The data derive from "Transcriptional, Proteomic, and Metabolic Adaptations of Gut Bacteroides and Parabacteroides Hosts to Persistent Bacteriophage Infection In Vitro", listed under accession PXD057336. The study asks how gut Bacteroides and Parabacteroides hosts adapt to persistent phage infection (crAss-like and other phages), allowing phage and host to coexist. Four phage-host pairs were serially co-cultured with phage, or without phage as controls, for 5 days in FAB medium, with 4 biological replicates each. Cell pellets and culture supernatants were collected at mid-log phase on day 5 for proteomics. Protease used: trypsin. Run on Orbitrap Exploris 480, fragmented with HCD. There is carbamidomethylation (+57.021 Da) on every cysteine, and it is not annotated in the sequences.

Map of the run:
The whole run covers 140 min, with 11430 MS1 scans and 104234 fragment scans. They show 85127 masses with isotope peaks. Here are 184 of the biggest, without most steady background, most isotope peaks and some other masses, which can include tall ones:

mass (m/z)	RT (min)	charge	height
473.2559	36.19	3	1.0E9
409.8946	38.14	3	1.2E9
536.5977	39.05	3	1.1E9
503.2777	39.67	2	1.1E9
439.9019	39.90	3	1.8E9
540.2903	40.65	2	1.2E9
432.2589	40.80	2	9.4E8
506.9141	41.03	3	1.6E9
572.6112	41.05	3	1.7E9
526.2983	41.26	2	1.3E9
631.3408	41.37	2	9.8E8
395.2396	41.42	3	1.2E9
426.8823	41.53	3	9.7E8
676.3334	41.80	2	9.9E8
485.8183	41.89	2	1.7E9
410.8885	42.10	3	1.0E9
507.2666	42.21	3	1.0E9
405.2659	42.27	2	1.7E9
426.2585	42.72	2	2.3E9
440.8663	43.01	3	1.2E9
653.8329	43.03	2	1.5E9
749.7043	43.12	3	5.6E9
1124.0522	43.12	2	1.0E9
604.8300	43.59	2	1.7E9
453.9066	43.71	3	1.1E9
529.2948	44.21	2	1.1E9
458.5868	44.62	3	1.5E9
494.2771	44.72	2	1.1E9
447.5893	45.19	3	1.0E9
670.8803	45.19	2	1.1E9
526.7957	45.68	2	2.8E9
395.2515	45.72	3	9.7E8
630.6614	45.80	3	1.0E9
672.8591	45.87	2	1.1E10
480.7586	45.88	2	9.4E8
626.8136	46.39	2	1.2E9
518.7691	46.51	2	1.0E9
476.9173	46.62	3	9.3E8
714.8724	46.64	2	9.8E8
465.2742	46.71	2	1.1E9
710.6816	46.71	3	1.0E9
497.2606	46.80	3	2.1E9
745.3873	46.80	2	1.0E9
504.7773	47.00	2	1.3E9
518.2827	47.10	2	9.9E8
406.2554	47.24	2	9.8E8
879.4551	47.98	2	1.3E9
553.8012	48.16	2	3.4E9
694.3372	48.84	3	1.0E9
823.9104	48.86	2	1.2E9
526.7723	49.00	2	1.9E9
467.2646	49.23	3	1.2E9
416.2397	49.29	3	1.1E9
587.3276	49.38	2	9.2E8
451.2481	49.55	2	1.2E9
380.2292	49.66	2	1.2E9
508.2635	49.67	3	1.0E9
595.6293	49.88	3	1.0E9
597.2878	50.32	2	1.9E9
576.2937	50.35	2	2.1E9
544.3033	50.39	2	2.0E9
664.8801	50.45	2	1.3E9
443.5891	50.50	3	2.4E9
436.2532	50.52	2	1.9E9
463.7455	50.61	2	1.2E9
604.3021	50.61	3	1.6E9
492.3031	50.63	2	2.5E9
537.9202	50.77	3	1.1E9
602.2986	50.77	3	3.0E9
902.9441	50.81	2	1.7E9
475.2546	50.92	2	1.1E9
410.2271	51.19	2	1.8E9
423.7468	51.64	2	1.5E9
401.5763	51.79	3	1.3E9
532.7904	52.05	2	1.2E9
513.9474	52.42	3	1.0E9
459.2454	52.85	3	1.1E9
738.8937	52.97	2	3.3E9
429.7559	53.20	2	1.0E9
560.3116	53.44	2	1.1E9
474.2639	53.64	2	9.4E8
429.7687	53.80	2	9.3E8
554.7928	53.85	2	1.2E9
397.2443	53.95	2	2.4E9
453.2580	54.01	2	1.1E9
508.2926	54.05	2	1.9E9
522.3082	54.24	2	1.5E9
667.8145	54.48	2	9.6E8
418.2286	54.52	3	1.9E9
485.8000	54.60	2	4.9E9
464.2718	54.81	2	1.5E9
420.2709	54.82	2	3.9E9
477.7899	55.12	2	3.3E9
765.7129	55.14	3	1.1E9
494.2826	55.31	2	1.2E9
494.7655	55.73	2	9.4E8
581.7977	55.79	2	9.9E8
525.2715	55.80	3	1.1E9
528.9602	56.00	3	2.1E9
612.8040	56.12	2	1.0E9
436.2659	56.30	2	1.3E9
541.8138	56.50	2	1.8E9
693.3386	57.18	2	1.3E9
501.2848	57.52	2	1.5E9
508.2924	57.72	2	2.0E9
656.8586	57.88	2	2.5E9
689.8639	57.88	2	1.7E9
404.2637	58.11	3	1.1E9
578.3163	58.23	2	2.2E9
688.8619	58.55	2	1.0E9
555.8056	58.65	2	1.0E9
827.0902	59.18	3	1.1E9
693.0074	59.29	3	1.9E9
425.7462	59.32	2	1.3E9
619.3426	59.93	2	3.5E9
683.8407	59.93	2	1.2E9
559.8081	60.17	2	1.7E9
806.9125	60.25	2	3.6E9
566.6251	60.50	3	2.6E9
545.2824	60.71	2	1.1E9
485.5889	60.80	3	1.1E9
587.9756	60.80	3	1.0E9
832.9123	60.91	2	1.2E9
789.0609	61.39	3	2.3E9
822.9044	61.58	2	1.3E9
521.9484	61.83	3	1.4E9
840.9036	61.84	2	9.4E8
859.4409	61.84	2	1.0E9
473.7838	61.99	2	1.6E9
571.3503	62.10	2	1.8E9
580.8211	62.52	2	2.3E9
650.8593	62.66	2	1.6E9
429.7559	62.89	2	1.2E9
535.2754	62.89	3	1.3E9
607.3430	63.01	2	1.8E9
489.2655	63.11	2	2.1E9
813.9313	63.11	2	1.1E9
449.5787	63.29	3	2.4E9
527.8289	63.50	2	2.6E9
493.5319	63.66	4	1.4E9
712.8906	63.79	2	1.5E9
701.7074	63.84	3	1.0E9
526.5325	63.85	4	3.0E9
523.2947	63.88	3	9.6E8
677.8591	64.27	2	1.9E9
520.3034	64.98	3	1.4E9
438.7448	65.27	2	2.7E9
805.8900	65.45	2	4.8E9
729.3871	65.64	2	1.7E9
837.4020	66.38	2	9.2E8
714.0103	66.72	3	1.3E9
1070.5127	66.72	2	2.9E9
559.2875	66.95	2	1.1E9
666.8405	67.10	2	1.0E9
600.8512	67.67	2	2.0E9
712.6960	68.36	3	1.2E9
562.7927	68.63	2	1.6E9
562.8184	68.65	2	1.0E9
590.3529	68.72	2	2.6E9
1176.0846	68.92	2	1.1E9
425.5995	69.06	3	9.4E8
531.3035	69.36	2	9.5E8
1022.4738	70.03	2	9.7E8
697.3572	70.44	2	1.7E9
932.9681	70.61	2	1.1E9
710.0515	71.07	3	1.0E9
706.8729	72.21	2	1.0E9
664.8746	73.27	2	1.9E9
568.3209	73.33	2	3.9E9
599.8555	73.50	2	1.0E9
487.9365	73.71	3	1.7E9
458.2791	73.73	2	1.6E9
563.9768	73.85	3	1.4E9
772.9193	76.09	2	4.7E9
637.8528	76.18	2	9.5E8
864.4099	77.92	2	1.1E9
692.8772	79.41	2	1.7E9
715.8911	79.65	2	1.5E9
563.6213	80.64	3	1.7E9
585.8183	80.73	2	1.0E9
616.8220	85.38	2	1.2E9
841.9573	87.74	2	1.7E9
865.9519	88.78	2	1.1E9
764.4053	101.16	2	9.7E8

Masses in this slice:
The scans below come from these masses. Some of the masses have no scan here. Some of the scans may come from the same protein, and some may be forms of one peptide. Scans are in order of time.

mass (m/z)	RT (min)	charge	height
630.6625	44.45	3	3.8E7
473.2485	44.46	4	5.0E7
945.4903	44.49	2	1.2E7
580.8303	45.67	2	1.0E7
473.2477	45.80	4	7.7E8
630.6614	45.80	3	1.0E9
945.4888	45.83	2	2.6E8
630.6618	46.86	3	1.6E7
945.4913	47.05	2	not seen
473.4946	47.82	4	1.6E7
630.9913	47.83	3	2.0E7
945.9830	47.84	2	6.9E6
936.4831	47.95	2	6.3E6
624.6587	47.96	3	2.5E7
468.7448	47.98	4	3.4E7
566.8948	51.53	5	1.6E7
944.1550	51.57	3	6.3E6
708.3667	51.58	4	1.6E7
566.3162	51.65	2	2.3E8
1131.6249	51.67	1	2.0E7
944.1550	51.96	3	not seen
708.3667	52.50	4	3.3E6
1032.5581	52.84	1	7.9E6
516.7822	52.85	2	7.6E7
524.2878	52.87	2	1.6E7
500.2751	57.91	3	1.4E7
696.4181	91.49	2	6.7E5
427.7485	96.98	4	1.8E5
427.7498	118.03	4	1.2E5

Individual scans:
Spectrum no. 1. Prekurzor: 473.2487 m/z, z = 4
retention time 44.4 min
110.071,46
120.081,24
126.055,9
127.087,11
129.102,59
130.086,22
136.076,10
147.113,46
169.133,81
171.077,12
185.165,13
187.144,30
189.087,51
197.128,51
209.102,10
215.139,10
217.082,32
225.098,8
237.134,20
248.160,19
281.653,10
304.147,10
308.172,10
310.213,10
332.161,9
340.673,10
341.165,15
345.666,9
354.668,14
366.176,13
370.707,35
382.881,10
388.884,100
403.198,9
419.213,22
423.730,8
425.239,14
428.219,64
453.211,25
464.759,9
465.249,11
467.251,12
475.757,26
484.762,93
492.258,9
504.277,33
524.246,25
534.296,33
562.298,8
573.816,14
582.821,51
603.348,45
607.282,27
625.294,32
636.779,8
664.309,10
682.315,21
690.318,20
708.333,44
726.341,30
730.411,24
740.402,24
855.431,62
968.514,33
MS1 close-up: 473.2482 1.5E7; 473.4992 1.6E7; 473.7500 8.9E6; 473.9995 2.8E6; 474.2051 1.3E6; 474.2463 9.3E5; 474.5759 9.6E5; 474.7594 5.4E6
What each peak is:
y11^3+	388.884
y9^2+	484.762
PV-28 internal	169.133
y8^2+	428.219
y8	855.431
y1-18	129.102
y11^2+	582.821
a2	189.087
PV internal	197.128
y1	147.113
immonium H	110.071
y6	603.348
b7-18	708.333
y7^2+	370.707
y9	968.514
y10^2+	534.296
y5	504.277
b6	625.294
b2	217.082
b7	726.341
b6-18	607.282
y9-18^2+	475.757
b5	524.246
b4	453.211
y7	740.402
y1-17	130.086
y8-18^2+	419.213
VH internal	237.134
y2	248.160
PVLD internal	425.239
y11-18^2+	573.816
b7-18^2+	354.668
EVH internal	366.176
VLDH internal	465.249
PVL internal	310.213
HA internal	209.102
b6-18^2+	304.147
VHA internal	308.172
b8-18^2+	403.198
PVLDH internal	562.298
Ranked matches:
  SEVHATTPVLDHVNAATK [99%]

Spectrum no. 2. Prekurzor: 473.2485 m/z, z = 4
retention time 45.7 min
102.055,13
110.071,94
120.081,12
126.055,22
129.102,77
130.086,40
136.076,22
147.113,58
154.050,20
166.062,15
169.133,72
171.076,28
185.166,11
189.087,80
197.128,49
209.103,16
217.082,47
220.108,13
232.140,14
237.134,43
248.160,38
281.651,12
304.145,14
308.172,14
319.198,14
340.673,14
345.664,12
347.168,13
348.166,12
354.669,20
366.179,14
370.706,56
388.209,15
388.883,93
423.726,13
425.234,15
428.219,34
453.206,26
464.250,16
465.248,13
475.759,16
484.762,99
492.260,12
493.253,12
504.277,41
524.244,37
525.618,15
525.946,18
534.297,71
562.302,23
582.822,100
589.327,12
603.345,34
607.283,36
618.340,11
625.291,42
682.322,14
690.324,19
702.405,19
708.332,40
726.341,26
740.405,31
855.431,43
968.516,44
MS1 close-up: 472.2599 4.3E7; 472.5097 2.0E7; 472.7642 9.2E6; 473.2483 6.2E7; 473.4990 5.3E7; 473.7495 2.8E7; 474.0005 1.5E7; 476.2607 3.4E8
The same precursor as scan 1. The peaks in common include that scan's y7^2+, y8, y8^2+, y9, y9^2+, y10^2+, y11^2+ and y11^3+.
What each peak is:
y11^2+	582.822
y9^2+	484.762
immonium H	110.071
y11^3+	388.883
a2	189.087
y1-18	129.102
PV-28 internal	169.133
y10^2+	534.297
y1	147.113
y7^2+	370.706
PV internal	197.128
b2	217.082
y9	968.516
y8	855.431
VH internal	237.134
b6	625.291
y5	504.277
b7-18	708.332
y1-17	130.086
y2	248.160
b5	524.244
b6-18	607.283
y6	603.345
y8^2+	428.219
y7	740.405
b7	726.341
b4	453.206
PVLDH internal	562.302
b7-18^2+	354.669
HA internal	209.103
y9-18^2+	475.759
y15^3+	525.618
EVH internal	366.179
y3	319.198
b6-18^2+	304.145
VHA internal	308.172
immonium E	102.055
VLDH internal	465.248
EVH-18 internal	348.166
Ranked matches:
  SEVHATTPVLDHVNAATK [99%]

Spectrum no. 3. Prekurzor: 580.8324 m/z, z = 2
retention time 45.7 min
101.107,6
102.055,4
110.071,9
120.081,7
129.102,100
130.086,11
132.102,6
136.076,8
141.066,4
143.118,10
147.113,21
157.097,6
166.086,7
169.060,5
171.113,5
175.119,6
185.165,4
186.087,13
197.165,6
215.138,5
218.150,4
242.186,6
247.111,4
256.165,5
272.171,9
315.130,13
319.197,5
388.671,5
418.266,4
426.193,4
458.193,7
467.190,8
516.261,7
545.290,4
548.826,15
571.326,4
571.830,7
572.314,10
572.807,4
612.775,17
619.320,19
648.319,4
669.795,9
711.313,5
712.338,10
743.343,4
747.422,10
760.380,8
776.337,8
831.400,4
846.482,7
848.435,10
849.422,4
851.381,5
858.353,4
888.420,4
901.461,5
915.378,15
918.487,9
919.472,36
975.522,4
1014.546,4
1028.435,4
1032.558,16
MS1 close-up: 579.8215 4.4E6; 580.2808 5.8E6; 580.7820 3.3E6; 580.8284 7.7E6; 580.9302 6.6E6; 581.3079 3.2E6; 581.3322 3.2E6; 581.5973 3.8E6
What each peak is:
y1-18	129.102
y9	919.472
y1	147.113
y10	1032.558
y1-17	130.086
y8	848.435
p-17^2+	572.314
y5-17	516.261
p-18^2+	571.830
a1	101.107
b2	242.186
y3	319.197
y9-18	901.461
y2	218.150
b10	1014.546
y6	648.319
y4	418.266
Ranked matches:
  KLASLDDVTAK [99%]

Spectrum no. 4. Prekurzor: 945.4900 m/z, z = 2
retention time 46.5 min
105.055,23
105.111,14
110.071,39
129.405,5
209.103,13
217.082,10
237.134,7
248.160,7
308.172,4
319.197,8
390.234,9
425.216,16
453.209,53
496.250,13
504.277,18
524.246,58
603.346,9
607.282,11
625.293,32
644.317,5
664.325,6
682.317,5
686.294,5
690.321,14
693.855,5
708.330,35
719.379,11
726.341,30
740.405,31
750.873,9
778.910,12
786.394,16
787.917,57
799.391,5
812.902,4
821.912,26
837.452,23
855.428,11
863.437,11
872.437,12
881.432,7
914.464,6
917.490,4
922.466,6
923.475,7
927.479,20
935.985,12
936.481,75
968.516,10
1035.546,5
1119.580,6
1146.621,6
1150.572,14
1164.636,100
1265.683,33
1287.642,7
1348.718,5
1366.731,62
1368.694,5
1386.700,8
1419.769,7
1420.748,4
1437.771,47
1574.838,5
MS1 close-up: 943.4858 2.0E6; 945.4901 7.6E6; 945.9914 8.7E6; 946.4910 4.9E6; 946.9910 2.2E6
The same neutral mass as scan 1, at another charge, but 2 min later. Recurring here: scan 1's b6, b7, y2, y5, y6, y7, y8 and y9.
What each peak is:
y11	1164.636
p-18^2+	936.481
y13	1366.731
b5	524.246
y15^2+	787.917
b4	453.209
y14	1437.771
immonium H	110.071
b7-18	708.330
y12	1265.683
b6	625.293
y7	740.405
b7	726.341
b16^2+	821.912
y16^2+	837.452
y5	504.277
a4	425.216
b15^2+	786.394
b11	1150.572
a5	496.250
HA internal	209.103
b17^2+	872.437
y15-18^2+	778.910
y8	855.428
b6-18	607.282
b17-18^2+	863.437
y9	968.516
b2	217.082
y4	390.234
y6	603.346
b14^2+	750.873
y3	319.197
b13	1386.700
VH internal	237.134
b9 isotope	923.475
y2	248.160
y14-18	1419.769
b12	1287.642
b9	922.466
y11-18	1146.621
b10	1035.546
y13-18	1348.718
y15	1574.838
b13^2+	693.855
b13-18	1368.694
b12^2+	644.317
b16-18^2+	812.902
y14-17	1420.748
VHA internal	308.172
Ranked matches:
  SEVHATTPVLDHVNAATK [99%]

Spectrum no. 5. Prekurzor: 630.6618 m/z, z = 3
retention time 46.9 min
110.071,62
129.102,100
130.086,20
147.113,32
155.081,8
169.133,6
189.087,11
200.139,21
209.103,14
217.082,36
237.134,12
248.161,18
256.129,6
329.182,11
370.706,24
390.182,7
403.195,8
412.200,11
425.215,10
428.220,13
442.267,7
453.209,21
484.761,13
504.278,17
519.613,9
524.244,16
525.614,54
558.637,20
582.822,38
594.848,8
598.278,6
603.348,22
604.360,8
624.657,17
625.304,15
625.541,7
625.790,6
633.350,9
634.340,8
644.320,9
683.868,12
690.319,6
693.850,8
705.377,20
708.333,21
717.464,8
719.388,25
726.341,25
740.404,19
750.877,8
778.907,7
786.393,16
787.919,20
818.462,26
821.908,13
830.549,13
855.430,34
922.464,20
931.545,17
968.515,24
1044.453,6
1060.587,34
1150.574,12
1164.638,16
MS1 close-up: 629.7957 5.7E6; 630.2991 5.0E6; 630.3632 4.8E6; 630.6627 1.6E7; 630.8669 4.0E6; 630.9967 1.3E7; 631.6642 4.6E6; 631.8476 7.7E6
The same neutral mass as scan 2, at another charge. The peaks in common include that scan's y7, y7^2+, y8, y8^2+, y9, y9^2+, y11^2+ and y15^3+.
What each peak is:
y1-18	129.102
immonium H	110.071
y15^3+	525.614
y11^2+	582.822
b2	217.082
y8	855.430
y1	147.113
y14^2+	719.388
b7	726.341
y9	968.515
y7^2+	370.706
y6	603.348
b7-18	708.333
b4	453.209
y15^2+	787.919
b9	922.464
y1-17	130.086
y16^3+	558.637
y7	740.404
y2	248.161
y5	504.278
p-18^3+	624.657
b5	524.244
b15^2+	786.393
y11	1164.638
HA internal	209.103
y9^2+	484.761
b16^2+	821.908
y8^2+	428.220
b11	1150.574
y13^2+	683.868
VH internal	237.134
b8^2+	412.200
a2	189.087
a4	425.215
b12^2+	644.320
y12^2+	633.350
b14^2+	750.877
b13^2+	693.850
b8-18^2+	403.195
y15-18^2+	778.907
Ranked matches:
  SEVHATTPVLDHVNAATK [99%]
Looks chimeric with: AKEIIATVSAEK, 2+, precursor 630.36. Ions: b2 200.139, b3 329.182, b4 442.267, y6 634.340, y7 705.377, y8 818.462, y9 931.545, y10 1060.587

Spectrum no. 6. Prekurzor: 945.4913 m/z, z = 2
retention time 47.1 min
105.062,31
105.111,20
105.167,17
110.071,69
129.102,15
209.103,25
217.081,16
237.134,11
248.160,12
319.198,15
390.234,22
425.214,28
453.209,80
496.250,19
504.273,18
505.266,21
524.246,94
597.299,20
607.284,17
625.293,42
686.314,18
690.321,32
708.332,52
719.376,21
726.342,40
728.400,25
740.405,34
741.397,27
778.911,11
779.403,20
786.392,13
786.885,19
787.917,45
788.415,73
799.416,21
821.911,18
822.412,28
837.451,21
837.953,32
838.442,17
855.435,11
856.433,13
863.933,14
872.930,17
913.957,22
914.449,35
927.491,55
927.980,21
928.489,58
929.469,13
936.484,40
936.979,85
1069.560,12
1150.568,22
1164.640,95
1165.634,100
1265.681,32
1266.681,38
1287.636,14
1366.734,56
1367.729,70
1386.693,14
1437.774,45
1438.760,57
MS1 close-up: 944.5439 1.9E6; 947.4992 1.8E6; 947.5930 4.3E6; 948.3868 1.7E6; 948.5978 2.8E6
Same neutral mass as scan 1, in a different charge state, but 3 min later. The peaks in common include that scan's b4, b5, b6, b7, y2, y5, y7 and y8.
What each peak is:
y11 isotope	1165.634
y11	1164.640
b5	524.246
p-17^2+	936.979
b4	453.209
y15^2+ isotope	788.415
y13 isotope	1367.729
immonium H	110.071
y13	1366.734
b7-18	708.332
y15^2+	787.917
y14	1437.774
b6	625.293
p-18^2+	936.484
b7	726.342
y12 isotope	1266.681
y7	740.405
y16^2+ isotope	837.953
y12	1265.681
b16^2+ isotope	822.412
a4	425.214
HA internal	209.103
b11	1150.568
y4	390.234
y16^2+	837.451
a6	597.299
y15-17^2+	779.403
a5	496.250
y5	504.273
b16^2+	821.911
b6-18	607.284
b2	217.081
y1-18	129.102
y3	319.198
b12	1287.636
b13	1386.693
b15^2+	786.392
y2	248.160
y8	855.435
y15-18^2+	778.911
VH internal	237.134
Ranked matches:
  SEVHATTPVLDHVNAATK [99%]

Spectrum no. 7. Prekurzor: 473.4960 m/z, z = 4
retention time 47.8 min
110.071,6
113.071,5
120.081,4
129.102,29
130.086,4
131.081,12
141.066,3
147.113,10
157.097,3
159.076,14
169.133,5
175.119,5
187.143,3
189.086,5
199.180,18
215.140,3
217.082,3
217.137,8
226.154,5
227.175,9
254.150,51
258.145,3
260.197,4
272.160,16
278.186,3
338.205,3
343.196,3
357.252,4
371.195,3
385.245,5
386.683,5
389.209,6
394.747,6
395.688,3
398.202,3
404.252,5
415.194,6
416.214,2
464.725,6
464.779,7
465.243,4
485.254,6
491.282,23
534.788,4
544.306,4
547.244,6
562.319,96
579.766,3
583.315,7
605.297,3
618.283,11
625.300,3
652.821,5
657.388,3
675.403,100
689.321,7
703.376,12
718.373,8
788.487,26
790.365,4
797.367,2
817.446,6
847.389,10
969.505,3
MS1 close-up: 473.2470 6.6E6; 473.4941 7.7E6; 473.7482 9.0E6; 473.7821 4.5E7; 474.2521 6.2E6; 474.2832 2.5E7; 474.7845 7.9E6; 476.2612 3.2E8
Against scan 1, this peptide measures about 0.99 Da heavier. The peaks in common include scan 1's b2, b6 and y1. Shifted by that mass, divided by the ion's charge: scan 1's y7^2+ to 371.195, y9 to 969.505, y9^2+ to 485.254, y10^2+ to 534.788, y11^2+ to 583.315.
What each peak is:
y1-18	129.102
y1	147.113
y11^2+	583.315
y9^2+	485.254
immonium H	110.071
y11^3+	389.209
a2	189.086
y1-17	130.086
y10^2+	534.788
b2	217.082
y7^2+	371.195
b6	625.300
y9	969.505
Ranked matches:
  SEVHATTPVLDHVN[Deamidated]AATK [75%]

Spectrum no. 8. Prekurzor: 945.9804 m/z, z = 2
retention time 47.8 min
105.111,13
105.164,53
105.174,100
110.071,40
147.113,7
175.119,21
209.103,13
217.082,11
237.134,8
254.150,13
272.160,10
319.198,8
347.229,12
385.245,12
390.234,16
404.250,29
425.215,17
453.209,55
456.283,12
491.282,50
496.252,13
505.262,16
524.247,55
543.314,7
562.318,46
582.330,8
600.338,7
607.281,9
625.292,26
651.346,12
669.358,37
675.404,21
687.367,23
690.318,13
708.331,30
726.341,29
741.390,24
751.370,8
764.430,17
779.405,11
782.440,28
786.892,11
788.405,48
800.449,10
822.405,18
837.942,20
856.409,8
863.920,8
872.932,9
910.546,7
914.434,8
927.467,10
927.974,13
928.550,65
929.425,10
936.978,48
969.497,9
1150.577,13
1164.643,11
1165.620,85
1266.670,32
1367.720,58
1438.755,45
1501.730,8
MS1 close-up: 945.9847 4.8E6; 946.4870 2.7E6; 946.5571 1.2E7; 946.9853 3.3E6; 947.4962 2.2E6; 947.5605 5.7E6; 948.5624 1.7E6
Against scan 6, the neutral mass is about 0.98 Da heavier. Recurring here: scan 6's b2, b4, b5, b6, b7, b11, y3 and y4. Moved by the same mass, divided by the ion's charge: scan 6's b15^2+ to 786.892, b16^2+ to 822.405, y5 to 505.262, y7 to 741.390, y8 to 856.409.
What each peak is:
y11	1165.620
y13	1367.720
b4	453.209
b5	524.247
p-18^2+	936.978
y15^2+	788.405
y14	1438.755
immonium H	110.071
y12	1266.670
b7-18	708.331
b7	726.341
b6	625.292
y7	741.390
y16^2+	837.942
b16^2+	822.405
a4	425.215
y4	390.234
y5	505.262
b11	1150.577
a5	496.252
HA internal	209.103
b15^2+	786.892
y15-18^2+	779.405
b2	217.082
b17^2+	872.932
b6-18	607.281
y9	969.497
y8	856.409
b14^2+	751.370
b17-18^2+	863.920
y3	319.198
VH internal	237.134
b14	1501.730
y1	147.113
Ranked matches:
  SEVHATTPVLDHVN[Deamidated]AATK [99%]

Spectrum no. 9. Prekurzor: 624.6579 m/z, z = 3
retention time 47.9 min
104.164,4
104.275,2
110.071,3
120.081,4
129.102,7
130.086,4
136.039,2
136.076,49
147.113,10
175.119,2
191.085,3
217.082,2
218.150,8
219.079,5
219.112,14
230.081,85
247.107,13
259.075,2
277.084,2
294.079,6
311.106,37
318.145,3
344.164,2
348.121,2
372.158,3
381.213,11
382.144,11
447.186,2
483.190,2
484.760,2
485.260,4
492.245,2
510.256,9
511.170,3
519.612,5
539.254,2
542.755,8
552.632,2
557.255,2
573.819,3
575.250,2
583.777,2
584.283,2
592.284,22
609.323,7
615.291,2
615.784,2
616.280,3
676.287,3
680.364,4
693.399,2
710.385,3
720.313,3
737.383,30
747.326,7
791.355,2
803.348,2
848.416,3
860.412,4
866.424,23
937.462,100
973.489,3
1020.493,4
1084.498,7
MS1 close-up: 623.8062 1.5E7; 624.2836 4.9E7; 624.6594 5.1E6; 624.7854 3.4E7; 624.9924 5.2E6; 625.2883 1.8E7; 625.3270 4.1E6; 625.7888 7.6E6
What each peak is: none
Ranked matches: unidentified

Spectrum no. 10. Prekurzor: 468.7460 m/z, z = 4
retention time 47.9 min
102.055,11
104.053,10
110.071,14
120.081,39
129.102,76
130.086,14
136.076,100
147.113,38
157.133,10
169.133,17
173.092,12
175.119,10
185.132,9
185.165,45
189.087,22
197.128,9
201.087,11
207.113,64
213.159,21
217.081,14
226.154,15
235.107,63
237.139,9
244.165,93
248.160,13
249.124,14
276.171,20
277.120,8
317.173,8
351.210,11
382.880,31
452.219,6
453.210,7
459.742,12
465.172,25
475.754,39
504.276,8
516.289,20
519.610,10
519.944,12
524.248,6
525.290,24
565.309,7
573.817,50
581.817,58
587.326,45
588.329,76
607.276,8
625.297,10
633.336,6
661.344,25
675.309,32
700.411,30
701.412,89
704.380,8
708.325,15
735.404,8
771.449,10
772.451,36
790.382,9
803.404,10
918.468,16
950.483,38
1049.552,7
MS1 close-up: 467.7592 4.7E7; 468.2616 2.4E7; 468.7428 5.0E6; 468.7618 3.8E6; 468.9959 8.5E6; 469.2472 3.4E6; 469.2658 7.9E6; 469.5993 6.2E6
Against scan 5, this peptide measures about 18.01 Da lighter. Recurring here: scan 5's b2, b4, b5, y1, y2 and y5. Shifted by that mass, divided by the ion's charge: scan 5's y9^2+ to 475.754, y11^2+ to 573.817, y15^3+ to 519.610.
What each peak is:
y1-18	129.102
y11^2+	573.817
y9^2+	475.754
y1	147.113
y11^3+	382.880
y10^2+	525.290
a2	189.087
y10-18^2+	516.289
b7-18	708.325
y1-17	130.086
b2	217.081
immonium H	110.071
y2	248.160
y15^3+ isotope	519.944
immonium E	102.055
y15^3+	519.610
b6	625.297
y5	504.276
y11-17^2+	565.309
b4	453.210
b5	524.248
Ranked matches:
  SEVHATTPVLD[Dehydrated]HVNAATK [80%]

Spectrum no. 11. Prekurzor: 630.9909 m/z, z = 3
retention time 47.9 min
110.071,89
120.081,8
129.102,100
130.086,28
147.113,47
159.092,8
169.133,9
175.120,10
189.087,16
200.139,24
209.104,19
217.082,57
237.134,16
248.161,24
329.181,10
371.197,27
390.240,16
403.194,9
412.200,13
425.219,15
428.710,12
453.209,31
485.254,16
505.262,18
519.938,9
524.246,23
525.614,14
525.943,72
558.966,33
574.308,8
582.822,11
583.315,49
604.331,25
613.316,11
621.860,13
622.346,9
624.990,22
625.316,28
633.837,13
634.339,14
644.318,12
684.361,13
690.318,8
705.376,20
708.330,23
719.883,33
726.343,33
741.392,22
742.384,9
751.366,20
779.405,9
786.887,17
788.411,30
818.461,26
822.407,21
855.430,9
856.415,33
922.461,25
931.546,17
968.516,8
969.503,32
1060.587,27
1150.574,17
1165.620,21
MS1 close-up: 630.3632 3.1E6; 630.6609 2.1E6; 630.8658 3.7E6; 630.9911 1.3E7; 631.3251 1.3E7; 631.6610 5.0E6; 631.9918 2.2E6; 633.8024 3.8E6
The same neutral mass as scan 8, at another charge and at about the same time. The peaks in common include that scan's y1, y4, y5, y7, y8, y9, y11 and y15^2+.
What each peak is:
y1-18	129.102
immonium H	110.071
y15^3+	525.943
b2	217.082
y11^2+	583.315
y1	147.113
y8	856.415
y14^2+	719.883
b7	726.343
y16^3+	558.966
y9	969.503
b4	453.209
y15^2+	788.411
p-17^3+	625.316
y1-17	130.086
y7^2+	371.197
y6	604.331
b9	922.461
y2	248.161
b7-18	708.330
b5	524.246
y7	741.392
p-18^3+	624.990
b16^2+	822.407
y11	1165.620
b14^2+	751.366
HA internal	209.104
y5	505.262
b15^2+	786.887
b11	1150.574
a2	189.087
y9^2+	485.254
y4	390.240
VH internal	237.134
y12^2+ isotope	634.339
y13^2+	684.361
y12^2+	633.837
b8^2+	412.200
b12^2+	644.318
y8^2+	428.710
b8-18^2+	403.194
y15-18^2+	779.405
y11-18^2+	574.308
Ranked matches:
  SEVHATTPVLDHVN[Deamidated]AATK [99%]

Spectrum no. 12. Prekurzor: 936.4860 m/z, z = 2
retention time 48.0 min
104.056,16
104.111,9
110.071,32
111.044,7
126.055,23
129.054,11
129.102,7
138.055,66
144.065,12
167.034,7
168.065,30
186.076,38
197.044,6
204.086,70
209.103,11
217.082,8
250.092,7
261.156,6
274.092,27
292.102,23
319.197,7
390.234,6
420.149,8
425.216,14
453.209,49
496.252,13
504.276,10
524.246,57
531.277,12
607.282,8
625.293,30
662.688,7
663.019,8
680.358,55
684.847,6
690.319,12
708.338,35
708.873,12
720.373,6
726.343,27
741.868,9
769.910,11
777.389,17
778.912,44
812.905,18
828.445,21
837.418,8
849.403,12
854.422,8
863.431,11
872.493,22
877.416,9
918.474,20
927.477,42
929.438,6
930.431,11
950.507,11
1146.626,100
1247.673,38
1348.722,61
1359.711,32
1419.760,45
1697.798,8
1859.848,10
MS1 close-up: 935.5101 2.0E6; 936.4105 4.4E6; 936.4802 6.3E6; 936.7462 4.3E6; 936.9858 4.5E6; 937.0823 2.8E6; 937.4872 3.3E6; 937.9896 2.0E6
Against scan 5, this peptide measures about 18.01 Da lighter. The peaks in common include that scan's b2, b4, b5, b7 and y5. Moved by the same mass, divided by the ion's charge: that scan's b13^2+ to 684.847, b14^2+ to 741.868, b15^2+ to 777.389, b16^2+ to 812.905, y8 to 837.418.
What each peak is:
y11	1146.626
y13	1348.722
b5	524.246
b4	453.209
y14	1419.760
y15^2+	778.912
p-18^2+	927.477
y12	1247.673
immonium H	110.071
b6	625.293
b7	726.343
y16^2+	828.445
b16^2+	812.905
b15^2+	777.389
a4	425.216
a5	496.252
b17^2+	863.431
HA internal	209.103
y15-18^2+	769.910
y9	950.507
y5	504.276
b14^2+	741.868
b6-18	607.282
y8	837.418
b17-18^2+	854.422
b2	217.082
y1-18	129.102
y3	319.197
y4	390.234
b13^2+	684.847
Ranked matches:
  SEVHATTPVLD[Dehydrated]HVNAATK [85%]

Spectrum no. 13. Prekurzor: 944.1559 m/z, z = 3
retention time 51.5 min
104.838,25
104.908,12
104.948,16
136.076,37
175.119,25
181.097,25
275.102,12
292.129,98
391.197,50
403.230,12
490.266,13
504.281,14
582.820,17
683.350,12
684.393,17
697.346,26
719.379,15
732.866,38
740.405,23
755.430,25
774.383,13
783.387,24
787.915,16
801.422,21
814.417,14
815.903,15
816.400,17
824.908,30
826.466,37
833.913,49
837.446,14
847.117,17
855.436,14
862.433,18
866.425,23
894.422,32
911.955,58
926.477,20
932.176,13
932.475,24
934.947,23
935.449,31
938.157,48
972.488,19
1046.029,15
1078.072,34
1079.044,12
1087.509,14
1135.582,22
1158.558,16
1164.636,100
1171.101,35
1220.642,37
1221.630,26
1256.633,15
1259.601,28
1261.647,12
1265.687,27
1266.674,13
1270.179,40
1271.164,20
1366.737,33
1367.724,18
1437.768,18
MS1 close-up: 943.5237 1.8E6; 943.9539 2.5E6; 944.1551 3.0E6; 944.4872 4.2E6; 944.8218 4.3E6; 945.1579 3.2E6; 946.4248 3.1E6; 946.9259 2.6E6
Against scan 6, the neutral mass is about 940.48 Da heavier. The peaks in common include scan 6's y7, y8, y11, y12, y13, y14, y15^2+ and y16^2+.
What each peak is:
y11	1164.636
b2	292.129
b3	391.197
b15^2+	833.913
p-18^3+	938.157
y24^2+	1270.179
b13^2+	732.866
immonium Y	136.076
y23^2+	1220.642
y22^2+	1171.101
y20^2+	1078.072
y13	1366.737
b15-18^2+	824.908
y12	1265.687
b12^2+	697.346
b14^2+	783.387
y7	740.405
y21^2+	1135.582
y14	1437.768
y11^2+	582.820
y24^3+	847.117
y15^2+	787.915
y14^2+	719.379
b11	1256.633
b19^2+	1046.029
y5	504.281
y16^2+	837.446
y8	855.436
b4	490.266
b14-18^2+	774.383
b2-17	275.102
y24-17^2+	1261.647
Ranked matches:
  YQVVADHKSEVHATTPVLDHVNAATK [99%]

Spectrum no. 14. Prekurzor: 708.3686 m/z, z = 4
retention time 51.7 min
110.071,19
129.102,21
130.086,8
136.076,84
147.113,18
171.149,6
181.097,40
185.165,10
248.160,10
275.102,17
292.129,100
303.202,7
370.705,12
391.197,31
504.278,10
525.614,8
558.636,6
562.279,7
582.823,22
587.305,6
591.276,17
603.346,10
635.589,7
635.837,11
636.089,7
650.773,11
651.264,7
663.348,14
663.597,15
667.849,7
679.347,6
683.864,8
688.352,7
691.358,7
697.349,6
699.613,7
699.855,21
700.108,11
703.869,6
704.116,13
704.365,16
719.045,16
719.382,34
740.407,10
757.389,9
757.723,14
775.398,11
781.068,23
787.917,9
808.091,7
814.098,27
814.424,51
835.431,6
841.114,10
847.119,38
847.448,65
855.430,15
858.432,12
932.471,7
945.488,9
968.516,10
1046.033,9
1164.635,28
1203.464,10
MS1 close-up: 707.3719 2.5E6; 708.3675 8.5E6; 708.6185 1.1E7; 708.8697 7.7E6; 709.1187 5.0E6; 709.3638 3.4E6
The same neutral mass as scan 13, in a different charge state and at about the same time. Shared peaks include that scan's y5, y7, y8, y11, y11^2+, y14^2+, y15^2+ and y24^3+.
What each peak is:
b2	292.129
immonium Y	136.076
y24^3+ isotope	847.448
y24^3+	847.119
y14^2+	719.382
b3	391.197
y11	1164.635
y23^3+	814.098
y22^3+	781.068
y11^2+	582.823
y1-18	129.102
immonium H	110.071
y1	147.113
b2-17	275.102
y20^3+	719.045
p-17^4+ isotope	704.365
y8	855.430
y21^3+ isotope	757.723
p-17^4+	704.116
y7^2+	370.705
y24^4+ isotope	635.837
y9	968.516
y6	603.346
y2	248.160
y5	504.278
y7	740.407
y21^3+	757.389
y18^2+	945.488
b19^2+	1046.033
y15^2+	787.917
y15^3+	525.614
y1-17	130.086
y13^2+	683.864
y24^4+ 2nd isotope	636.089
y24^4+	635.589
b12^2+	697.349
p-18^4+	703.869
y16^3+	558.636
Ranked matches:
  YQVVADHKSEVHATTPVLDHVNAATK [99%]

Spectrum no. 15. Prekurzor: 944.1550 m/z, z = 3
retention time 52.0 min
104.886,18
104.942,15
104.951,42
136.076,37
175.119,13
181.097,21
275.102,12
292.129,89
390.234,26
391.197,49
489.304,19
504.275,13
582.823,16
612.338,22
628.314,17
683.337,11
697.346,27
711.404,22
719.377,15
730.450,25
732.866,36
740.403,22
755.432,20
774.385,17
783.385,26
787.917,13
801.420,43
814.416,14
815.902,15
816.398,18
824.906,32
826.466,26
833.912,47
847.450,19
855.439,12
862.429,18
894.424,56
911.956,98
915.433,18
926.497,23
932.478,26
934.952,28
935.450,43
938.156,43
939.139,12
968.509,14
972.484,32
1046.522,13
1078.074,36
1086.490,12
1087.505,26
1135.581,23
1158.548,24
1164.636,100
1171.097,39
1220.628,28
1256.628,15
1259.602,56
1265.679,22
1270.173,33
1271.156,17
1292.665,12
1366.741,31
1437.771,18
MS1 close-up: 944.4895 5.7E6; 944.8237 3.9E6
Same neutral mass as scan 14, in a different charge state and at about the same time. The peaks in common include that scan's y5, y7, y8, y9, y11, y11^2+, y14^2+ and y15^2+.
What each peak is:
y11	1164.636
b2	292.129
b3	391.197
b15^2+	833.912
p-18^3+	938.156
y22^2+	1171.097
immonium Y	136.076
b13^2+	732.866
y20^2+	1078.074
y24^2+	1270.173
b15-18^2+	824.906
y13	1366.741
y23^2+	1220.628
b12^2+	697.346
b14^2+	783.385
y4	390.234
y21^2+	1135.581
y7	740.403
y12	1265.679
y14	1437.771
b14-18^2+	774.385
y11^2+	582.823
b11	1256.628
y14^2+	719.377
y9	968.509
y5	504.275
y15^2+	787.917
y8	855.439
b2-17	275.102
Ranked matches:
  YQVVADHKSEVHATTPVLDHVNAATK [99%]

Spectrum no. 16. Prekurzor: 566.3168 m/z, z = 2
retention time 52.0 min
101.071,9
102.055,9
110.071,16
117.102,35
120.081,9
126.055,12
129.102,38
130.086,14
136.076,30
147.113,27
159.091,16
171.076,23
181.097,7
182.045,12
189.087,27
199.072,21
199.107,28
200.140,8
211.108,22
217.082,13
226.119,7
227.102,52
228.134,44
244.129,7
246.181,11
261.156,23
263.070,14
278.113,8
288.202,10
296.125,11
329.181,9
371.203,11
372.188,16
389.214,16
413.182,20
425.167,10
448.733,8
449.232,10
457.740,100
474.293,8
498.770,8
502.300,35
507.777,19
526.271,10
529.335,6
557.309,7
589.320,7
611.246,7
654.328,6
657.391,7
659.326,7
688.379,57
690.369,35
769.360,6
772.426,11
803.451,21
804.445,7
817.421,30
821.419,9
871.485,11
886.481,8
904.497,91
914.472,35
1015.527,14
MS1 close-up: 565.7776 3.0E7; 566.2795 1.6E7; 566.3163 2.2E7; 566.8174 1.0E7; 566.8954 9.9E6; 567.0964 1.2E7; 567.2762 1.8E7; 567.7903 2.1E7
What each peak is:
y8	904.497
b2	228.134
y1-18	129.102
y6	690.369
y1	147.113
b2-17	211.108
y7	803.451
y9-18^2+	507.777
y9-17	1015.527
y1-17	130.086
y2	246.181
immonium E	102.055
b3	329.181
immonium Q	101.071
a2	200.140
y4	474.293
y8-18	886.481
y5	589.320
p-18^2+	557.309
Ranked matches:
  VQTLTDEVVK [99%]
Looks chimeric with: ESPEWLQNK, 2+, precursor 565.78. Ions: b2 217.082, y2 261.156, y3 389.214, y4 502.300, y5 688.379, y6 817.421, y7 914.472

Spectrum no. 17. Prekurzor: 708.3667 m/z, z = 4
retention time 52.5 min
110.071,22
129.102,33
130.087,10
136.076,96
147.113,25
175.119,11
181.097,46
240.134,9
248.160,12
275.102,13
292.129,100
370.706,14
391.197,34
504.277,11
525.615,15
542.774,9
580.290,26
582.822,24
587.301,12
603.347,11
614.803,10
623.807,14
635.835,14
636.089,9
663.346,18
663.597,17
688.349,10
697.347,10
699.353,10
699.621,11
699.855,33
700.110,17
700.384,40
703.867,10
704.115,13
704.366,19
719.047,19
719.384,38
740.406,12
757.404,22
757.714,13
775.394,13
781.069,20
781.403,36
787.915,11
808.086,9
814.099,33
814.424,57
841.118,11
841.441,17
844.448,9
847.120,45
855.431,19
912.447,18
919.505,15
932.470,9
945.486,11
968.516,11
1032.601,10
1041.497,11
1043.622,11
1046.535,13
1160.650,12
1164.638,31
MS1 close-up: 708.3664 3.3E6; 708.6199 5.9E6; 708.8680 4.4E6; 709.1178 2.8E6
The same neutral mass as scan 15, in a different charge state. Shared peaks include scan 15's y5, y7, y8, y9, y11, y11^2+, y14^2+ and y15^2+.
What each peak is:
b2	292.129
immonium Y	136.076
y24^3+	847.120
y14^2+	719.384
y22^3+ isotope	781.403
b3	391.197
y1-18	129.102
y23^3+	814.099
y11	1164.638
y1	147.113
y11^2+	582.822
immonium H	110.071
y22^3+	781.069
p-17^4+ isotope	704.366
y20^3+	719.047
y8	855.431
y15^3+	525.615
y7^2+	370.706
b2-17	275.102
p-17^4+	704.115
y2	248.160
y7	740.406
y6	603.347
y18^2+	945.486
y15^2+	787.915
y5	504.277
y9	968.516
b12^2+	697.347
p-18^4+	703.867
y1-17	130.087
Ranked matches:
  YQVVADHKSEVHATTPVLDHVNAATK [99%]

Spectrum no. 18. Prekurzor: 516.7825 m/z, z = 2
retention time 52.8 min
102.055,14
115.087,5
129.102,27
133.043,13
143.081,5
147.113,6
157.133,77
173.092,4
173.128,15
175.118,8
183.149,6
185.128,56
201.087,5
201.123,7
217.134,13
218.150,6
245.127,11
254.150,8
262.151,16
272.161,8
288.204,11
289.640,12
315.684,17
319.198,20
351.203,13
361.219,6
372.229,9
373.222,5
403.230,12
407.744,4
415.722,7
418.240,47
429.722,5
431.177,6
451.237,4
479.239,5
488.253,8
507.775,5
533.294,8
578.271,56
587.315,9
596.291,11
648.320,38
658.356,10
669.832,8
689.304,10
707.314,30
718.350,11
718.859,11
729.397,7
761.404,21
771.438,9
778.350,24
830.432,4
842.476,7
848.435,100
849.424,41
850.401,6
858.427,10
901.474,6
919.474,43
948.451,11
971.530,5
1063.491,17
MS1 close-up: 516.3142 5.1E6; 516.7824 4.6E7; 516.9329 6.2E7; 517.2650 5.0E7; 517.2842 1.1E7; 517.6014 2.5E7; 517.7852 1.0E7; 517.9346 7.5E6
Relative to scan 3, this peptide measures about 128.10 Da lighter. Shared peaks include that scan's y1, y2, y3, y6, y8 and y9.
What each peak is:
y8	848.435
a2	157.133
b2	185.128
y9	919.474
y6	648.320
y1-18	129.102
y7	761.404
y3	319.198
b3	272.161
y5	533.294
b3-18	254.150
y2-17	201.123
y1	147.113
SLDD internal	431.177
y2	218.150
p-18^2+	507.775
y9-18^2+	451.237
TA internal	173.092
y8-18	830.432
Ranked matches:
  LASLDDVTAK [99%]
Looks chimeric with: IPFKDVAAECGVSR, 3+, precursor 516.93. Ions: y1 175.118, y2 262.151, y3 361.219, y4 418.240, y5 578.271, y6 707.314, b7 771.438, y7 778.350, b8 842.476, y9 948.451, y10 1063.491

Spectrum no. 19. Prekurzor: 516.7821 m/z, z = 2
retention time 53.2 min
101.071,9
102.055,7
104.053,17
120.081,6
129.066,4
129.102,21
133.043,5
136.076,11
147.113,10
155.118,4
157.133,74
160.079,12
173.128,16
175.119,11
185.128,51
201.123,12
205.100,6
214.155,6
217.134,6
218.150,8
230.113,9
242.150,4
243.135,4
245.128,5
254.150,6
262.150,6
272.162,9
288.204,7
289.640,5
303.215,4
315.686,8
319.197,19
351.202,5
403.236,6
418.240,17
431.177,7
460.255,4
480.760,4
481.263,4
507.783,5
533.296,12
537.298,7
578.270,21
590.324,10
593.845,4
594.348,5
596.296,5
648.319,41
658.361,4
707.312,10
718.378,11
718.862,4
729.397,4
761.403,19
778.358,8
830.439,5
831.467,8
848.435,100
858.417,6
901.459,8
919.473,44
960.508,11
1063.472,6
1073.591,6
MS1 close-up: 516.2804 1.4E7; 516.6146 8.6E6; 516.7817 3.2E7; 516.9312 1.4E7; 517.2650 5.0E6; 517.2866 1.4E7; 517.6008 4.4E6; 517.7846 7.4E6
The same precursor as scan 18 and at about the same time. The peaks in common include scan 18's y1, y2, y3, y5, y6, y7, y8 and y9.
What each peak is:
y8	848.435
a2	157.133
b2	185.128
y9	919.473
y6	648.319
y1-18	129.102
y3	319.197
y7	761.403
y2-17	201.123
y5	533.296
y1	147.113
b3	272.162
y9-18	901.459
y2	218.150
SLDD internal	431.177
b3-18	254.150
Ranked matches:
  LASLDDVTAK [99%]
Looks chimeric with: MTQIIELQGTEKR, 3+, precursor 516.28. Ions: y1 175.119, y2 303.215, y5 590.324, y7 831.467, y8 960.508, y9 1073.591

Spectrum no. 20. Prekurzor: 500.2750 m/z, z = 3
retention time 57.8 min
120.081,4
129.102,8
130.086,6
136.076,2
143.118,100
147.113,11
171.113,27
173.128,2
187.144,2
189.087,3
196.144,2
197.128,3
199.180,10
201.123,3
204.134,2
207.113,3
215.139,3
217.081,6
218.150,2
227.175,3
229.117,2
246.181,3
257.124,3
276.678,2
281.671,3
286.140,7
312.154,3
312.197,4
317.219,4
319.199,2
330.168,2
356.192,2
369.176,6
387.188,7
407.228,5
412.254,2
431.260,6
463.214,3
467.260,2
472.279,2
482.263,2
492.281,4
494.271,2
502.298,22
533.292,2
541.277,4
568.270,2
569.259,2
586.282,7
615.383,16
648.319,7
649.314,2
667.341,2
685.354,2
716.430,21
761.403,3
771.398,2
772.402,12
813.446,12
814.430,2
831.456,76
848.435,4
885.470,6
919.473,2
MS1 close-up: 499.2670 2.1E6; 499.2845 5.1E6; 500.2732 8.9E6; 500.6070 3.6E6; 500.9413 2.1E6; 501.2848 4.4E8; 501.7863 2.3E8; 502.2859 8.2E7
What each peak is:
y1	147.113
y1-18	129.102
y6	648.319
y1-17	130.086
y8	848.435
b10^2+	541.277
y2-17	201.123
b5-18^2+	281.671
y7	761.403
y2	218.150
y3	319.199
p-18^3+	494.271
y5	533.292
b4	467.260
y9	919.473
Ranked matches:
  QID[Dehydrated]KLASLDDVTAK [30%]

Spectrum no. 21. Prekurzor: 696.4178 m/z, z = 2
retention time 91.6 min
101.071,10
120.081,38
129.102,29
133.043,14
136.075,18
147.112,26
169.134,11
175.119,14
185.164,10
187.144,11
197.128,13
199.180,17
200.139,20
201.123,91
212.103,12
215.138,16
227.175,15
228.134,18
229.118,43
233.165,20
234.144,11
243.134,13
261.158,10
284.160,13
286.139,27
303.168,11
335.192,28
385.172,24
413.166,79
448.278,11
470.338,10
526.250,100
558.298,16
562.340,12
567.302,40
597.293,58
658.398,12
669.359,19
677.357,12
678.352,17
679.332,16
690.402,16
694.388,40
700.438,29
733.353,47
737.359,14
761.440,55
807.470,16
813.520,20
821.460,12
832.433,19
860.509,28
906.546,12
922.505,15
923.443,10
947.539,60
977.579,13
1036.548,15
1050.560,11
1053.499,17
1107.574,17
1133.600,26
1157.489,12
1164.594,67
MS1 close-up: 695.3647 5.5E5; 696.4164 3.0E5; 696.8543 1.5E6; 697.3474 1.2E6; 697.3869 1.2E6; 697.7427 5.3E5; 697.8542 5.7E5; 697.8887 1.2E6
What each peak is:
y2-17	229.118
y6	694.388
y2-18	228.134
b2	215.138
y7	807.470
b2-18	197.128
b3-18	284.160
y9	977.579
y8	906.546
y6-17	677.357
a2	187.144
Ranked matches:
  LTSLAVIPITHIN [90%]

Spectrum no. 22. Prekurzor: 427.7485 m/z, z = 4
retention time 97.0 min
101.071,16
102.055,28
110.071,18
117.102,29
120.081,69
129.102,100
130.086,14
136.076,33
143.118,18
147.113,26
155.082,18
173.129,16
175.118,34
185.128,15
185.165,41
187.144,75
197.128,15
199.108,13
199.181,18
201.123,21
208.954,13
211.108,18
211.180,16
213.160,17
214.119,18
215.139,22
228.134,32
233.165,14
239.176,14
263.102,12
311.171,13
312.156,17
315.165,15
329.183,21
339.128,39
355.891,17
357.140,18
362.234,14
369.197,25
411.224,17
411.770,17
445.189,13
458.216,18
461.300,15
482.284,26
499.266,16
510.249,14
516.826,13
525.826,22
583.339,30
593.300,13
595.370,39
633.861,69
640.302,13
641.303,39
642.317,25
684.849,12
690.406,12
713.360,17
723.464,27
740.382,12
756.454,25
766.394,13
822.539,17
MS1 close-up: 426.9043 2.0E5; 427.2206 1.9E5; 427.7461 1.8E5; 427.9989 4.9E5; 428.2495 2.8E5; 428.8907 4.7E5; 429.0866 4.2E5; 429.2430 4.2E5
Compared with scan 16, the neutral mass is about 576.35 Da heavier. Shared peaks include scan 16's b2 and b3. Shifted by that mass: that scan's y1 to 723.464 (y6 here), y2 to 822.539 (y7 here).
What each peak is:
y11^2+	633.861
y5	595.370
y1	175.118
b2	228.134
y10^2+	583.339
immonium E	102.055
y6	723.464
y4	482.284
y3	369.197
y9^2+	525.826
b3	329.183
b2-17	211.108
immonium H	110.071
b3-17	312.156
y7^2+	411.770
y7	822.539
immonium Q	101.071
y8^2+	461.300
y6^2+	362.234
b3-18	311.171
y9-18^2+	516.826
y12^2+	690.406
Ranked matches:
  VQTLTDEVVKLIGHR [99%]

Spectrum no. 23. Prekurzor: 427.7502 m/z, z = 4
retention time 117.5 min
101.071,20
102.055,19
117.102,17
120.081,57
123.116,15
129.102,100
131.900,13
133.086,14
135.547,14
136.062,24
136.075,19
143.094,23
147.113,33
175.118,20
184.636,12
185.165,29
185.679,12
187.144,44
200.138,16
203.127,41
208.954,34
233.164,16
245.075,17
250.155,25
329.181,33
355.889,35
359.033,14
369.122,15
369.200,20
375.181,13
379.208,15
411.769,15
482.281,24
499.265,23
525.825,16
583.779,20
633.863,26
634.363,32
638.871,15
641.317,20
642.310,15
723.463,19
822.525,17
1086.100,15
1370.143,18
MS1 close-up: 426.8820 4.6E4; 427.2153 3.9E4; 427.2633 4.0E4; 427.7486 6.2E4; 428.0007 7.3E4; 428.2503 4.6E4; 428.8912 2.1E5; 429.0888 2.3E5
Same precursor as scan 22, but 21 min later. The peaks in common include scan 22's y1, y3, y4, y6, y7, y7^2+, y9^2+ and y11^2+.
What each peak is:
b3	329.181
y11^2+ isotope	634.363
y11^2+	633.863
y4	482.281
y1	175.118
immonium Q	101.071
b6-17	641.317
y3	369.200
immonium E	102.055
y6	723.463
y7	822.525
a2	200.138
y9^2+	525.825
y7^2+	411.769
Ranked matches:
  VQTLTDEVVKLIGHR [99%]

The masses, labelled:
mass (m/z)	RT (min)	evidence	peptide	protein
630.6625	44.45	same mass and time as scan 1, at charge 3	SEVHATTPVLDHVNAATK	Cell surface protein (A0AAQ0LIL2)
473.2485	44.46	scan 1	SEVHATTPVLDHVNAATK	Cell surface protein (A0AAQ0LIL2)
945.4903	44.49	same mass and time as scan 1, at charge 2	SEVHATTPVLDHVNAATK	Cell surface protein (A0AAQ0LIL2)
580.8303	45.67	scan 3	KLASLDDVTAK	Cell surface protein (A0AAQ0LIL2)
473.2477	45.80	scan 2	SEVHATTPVLDHVNAATK	Cell surface protein (A0AAQ0LIL2)
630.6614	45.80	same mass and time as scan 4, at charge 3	SEVHATTPVLDHVNAATK	Cell surface protein (A0AAQ0LIL2)
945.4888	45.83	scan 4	SEVHATTPVLDHVNAATK	Cell surface protein (A0AAQ0LIL2)
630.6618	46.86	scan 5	SEVHATTPVLDHVNAATK	Cell surface protein (A0AAQ0LIL2)
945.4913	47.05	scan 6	SEVHATTPVLDHVNAATK	Cell surface protein (A0AAQ0LIL2)
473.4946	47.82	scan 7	SEVHATTPVLDHVN[Deamidated]AATK (uncertain)	Cell surface protein (A0AAQ0LIL2), if the peptide is right
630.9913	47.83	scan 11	SEVHATTPVLDHVN[Deamidated]AATK	Cell surface protein (A0AAQ0LIL2)
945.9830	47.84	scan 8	SEVHATTPVLDHVN[Deamidated]AATK	Cell surface protein (A0AAQ0LIL2)
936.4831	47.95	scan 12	SEVHATTPVLD[Dehydrated]HVNAATK	Cell surface protein (A0AAQ0LIL2)
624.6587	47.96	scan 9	no label	-
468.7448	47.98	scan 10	SEVHATTPVLD[Dehydrated]HVNAATK (uncertain)	Cell surface protein (A0AAQ0LIL2), if the peptide is right
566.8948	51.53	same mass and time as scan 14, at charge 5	YQVVADHKSEVHATTPVLDHVNAATK	Cell surface protein (A0AAQ0LIL2)
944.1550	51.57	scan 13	YQVVADHKSEVHATTPVLDHVNAATK	Cell surface protein (A0AAQ0LIL2)
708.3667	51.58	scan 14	YQVVADHKSEVHATTPVLDHVNAATK	Cell surface protein (A0AAQ0LIL2)
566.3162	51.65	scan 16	VQTLTDEVVK	Cell surface protein (A0AAQ0LIL2)
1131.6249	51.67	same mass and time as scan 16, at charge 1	VQTLTDEVVK	Cell surface protein (A0AAQ0LIL2)
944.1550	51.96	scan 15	YQVVADHKSEVHATTPVLDHVNAATK	Cell surface protein (A0AAQ0LIL2)
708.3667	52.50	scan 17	YQVVADHKSEVHATTPVLDHVNAATK	Cell surface protein (A0AAQ0LIL2)
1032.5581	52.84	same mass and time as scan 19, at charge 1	LASLDDVTAK	Cell surface protein (A0AAQ0LIL2)
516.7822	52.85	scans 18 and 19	LASLDDVTAK	Cell surface protein (A0AAQ0LIL2)
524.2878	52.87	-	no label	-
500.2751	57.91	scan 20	QID[Dehydrated]KLASLDDVTAK (only a guess)	Cell surface protein (A0AAQ0LIL2), if the peptide is right
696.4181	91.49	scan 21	LTSLAVIPITHIN	Cell surface protein (A0AAQ0LIL2)
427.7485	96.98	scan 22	VQTLTDEVVKLIGHR	Cell surface protein (A0AAQ0LIL2)
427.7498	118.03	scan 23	VQTLTDEVVKLIGHR	Cell surface protein (A0AAQ0LIL2)

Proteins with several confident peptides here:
- Scans 1, 2, 3, 4, 5, 6, 8, 11, 12, 13, 14, 15, 16, 17, 18, 19, 21, 22 and 23: 7 peptides of Cell surface protein (DWX27_23740, A0AAQ0LIL2, Bacteroides intestinalis). These scans cover residues 117-127, 152-179 and 196-221 of its 1050 residues. Scans 7, 10 and 20 may belong here too.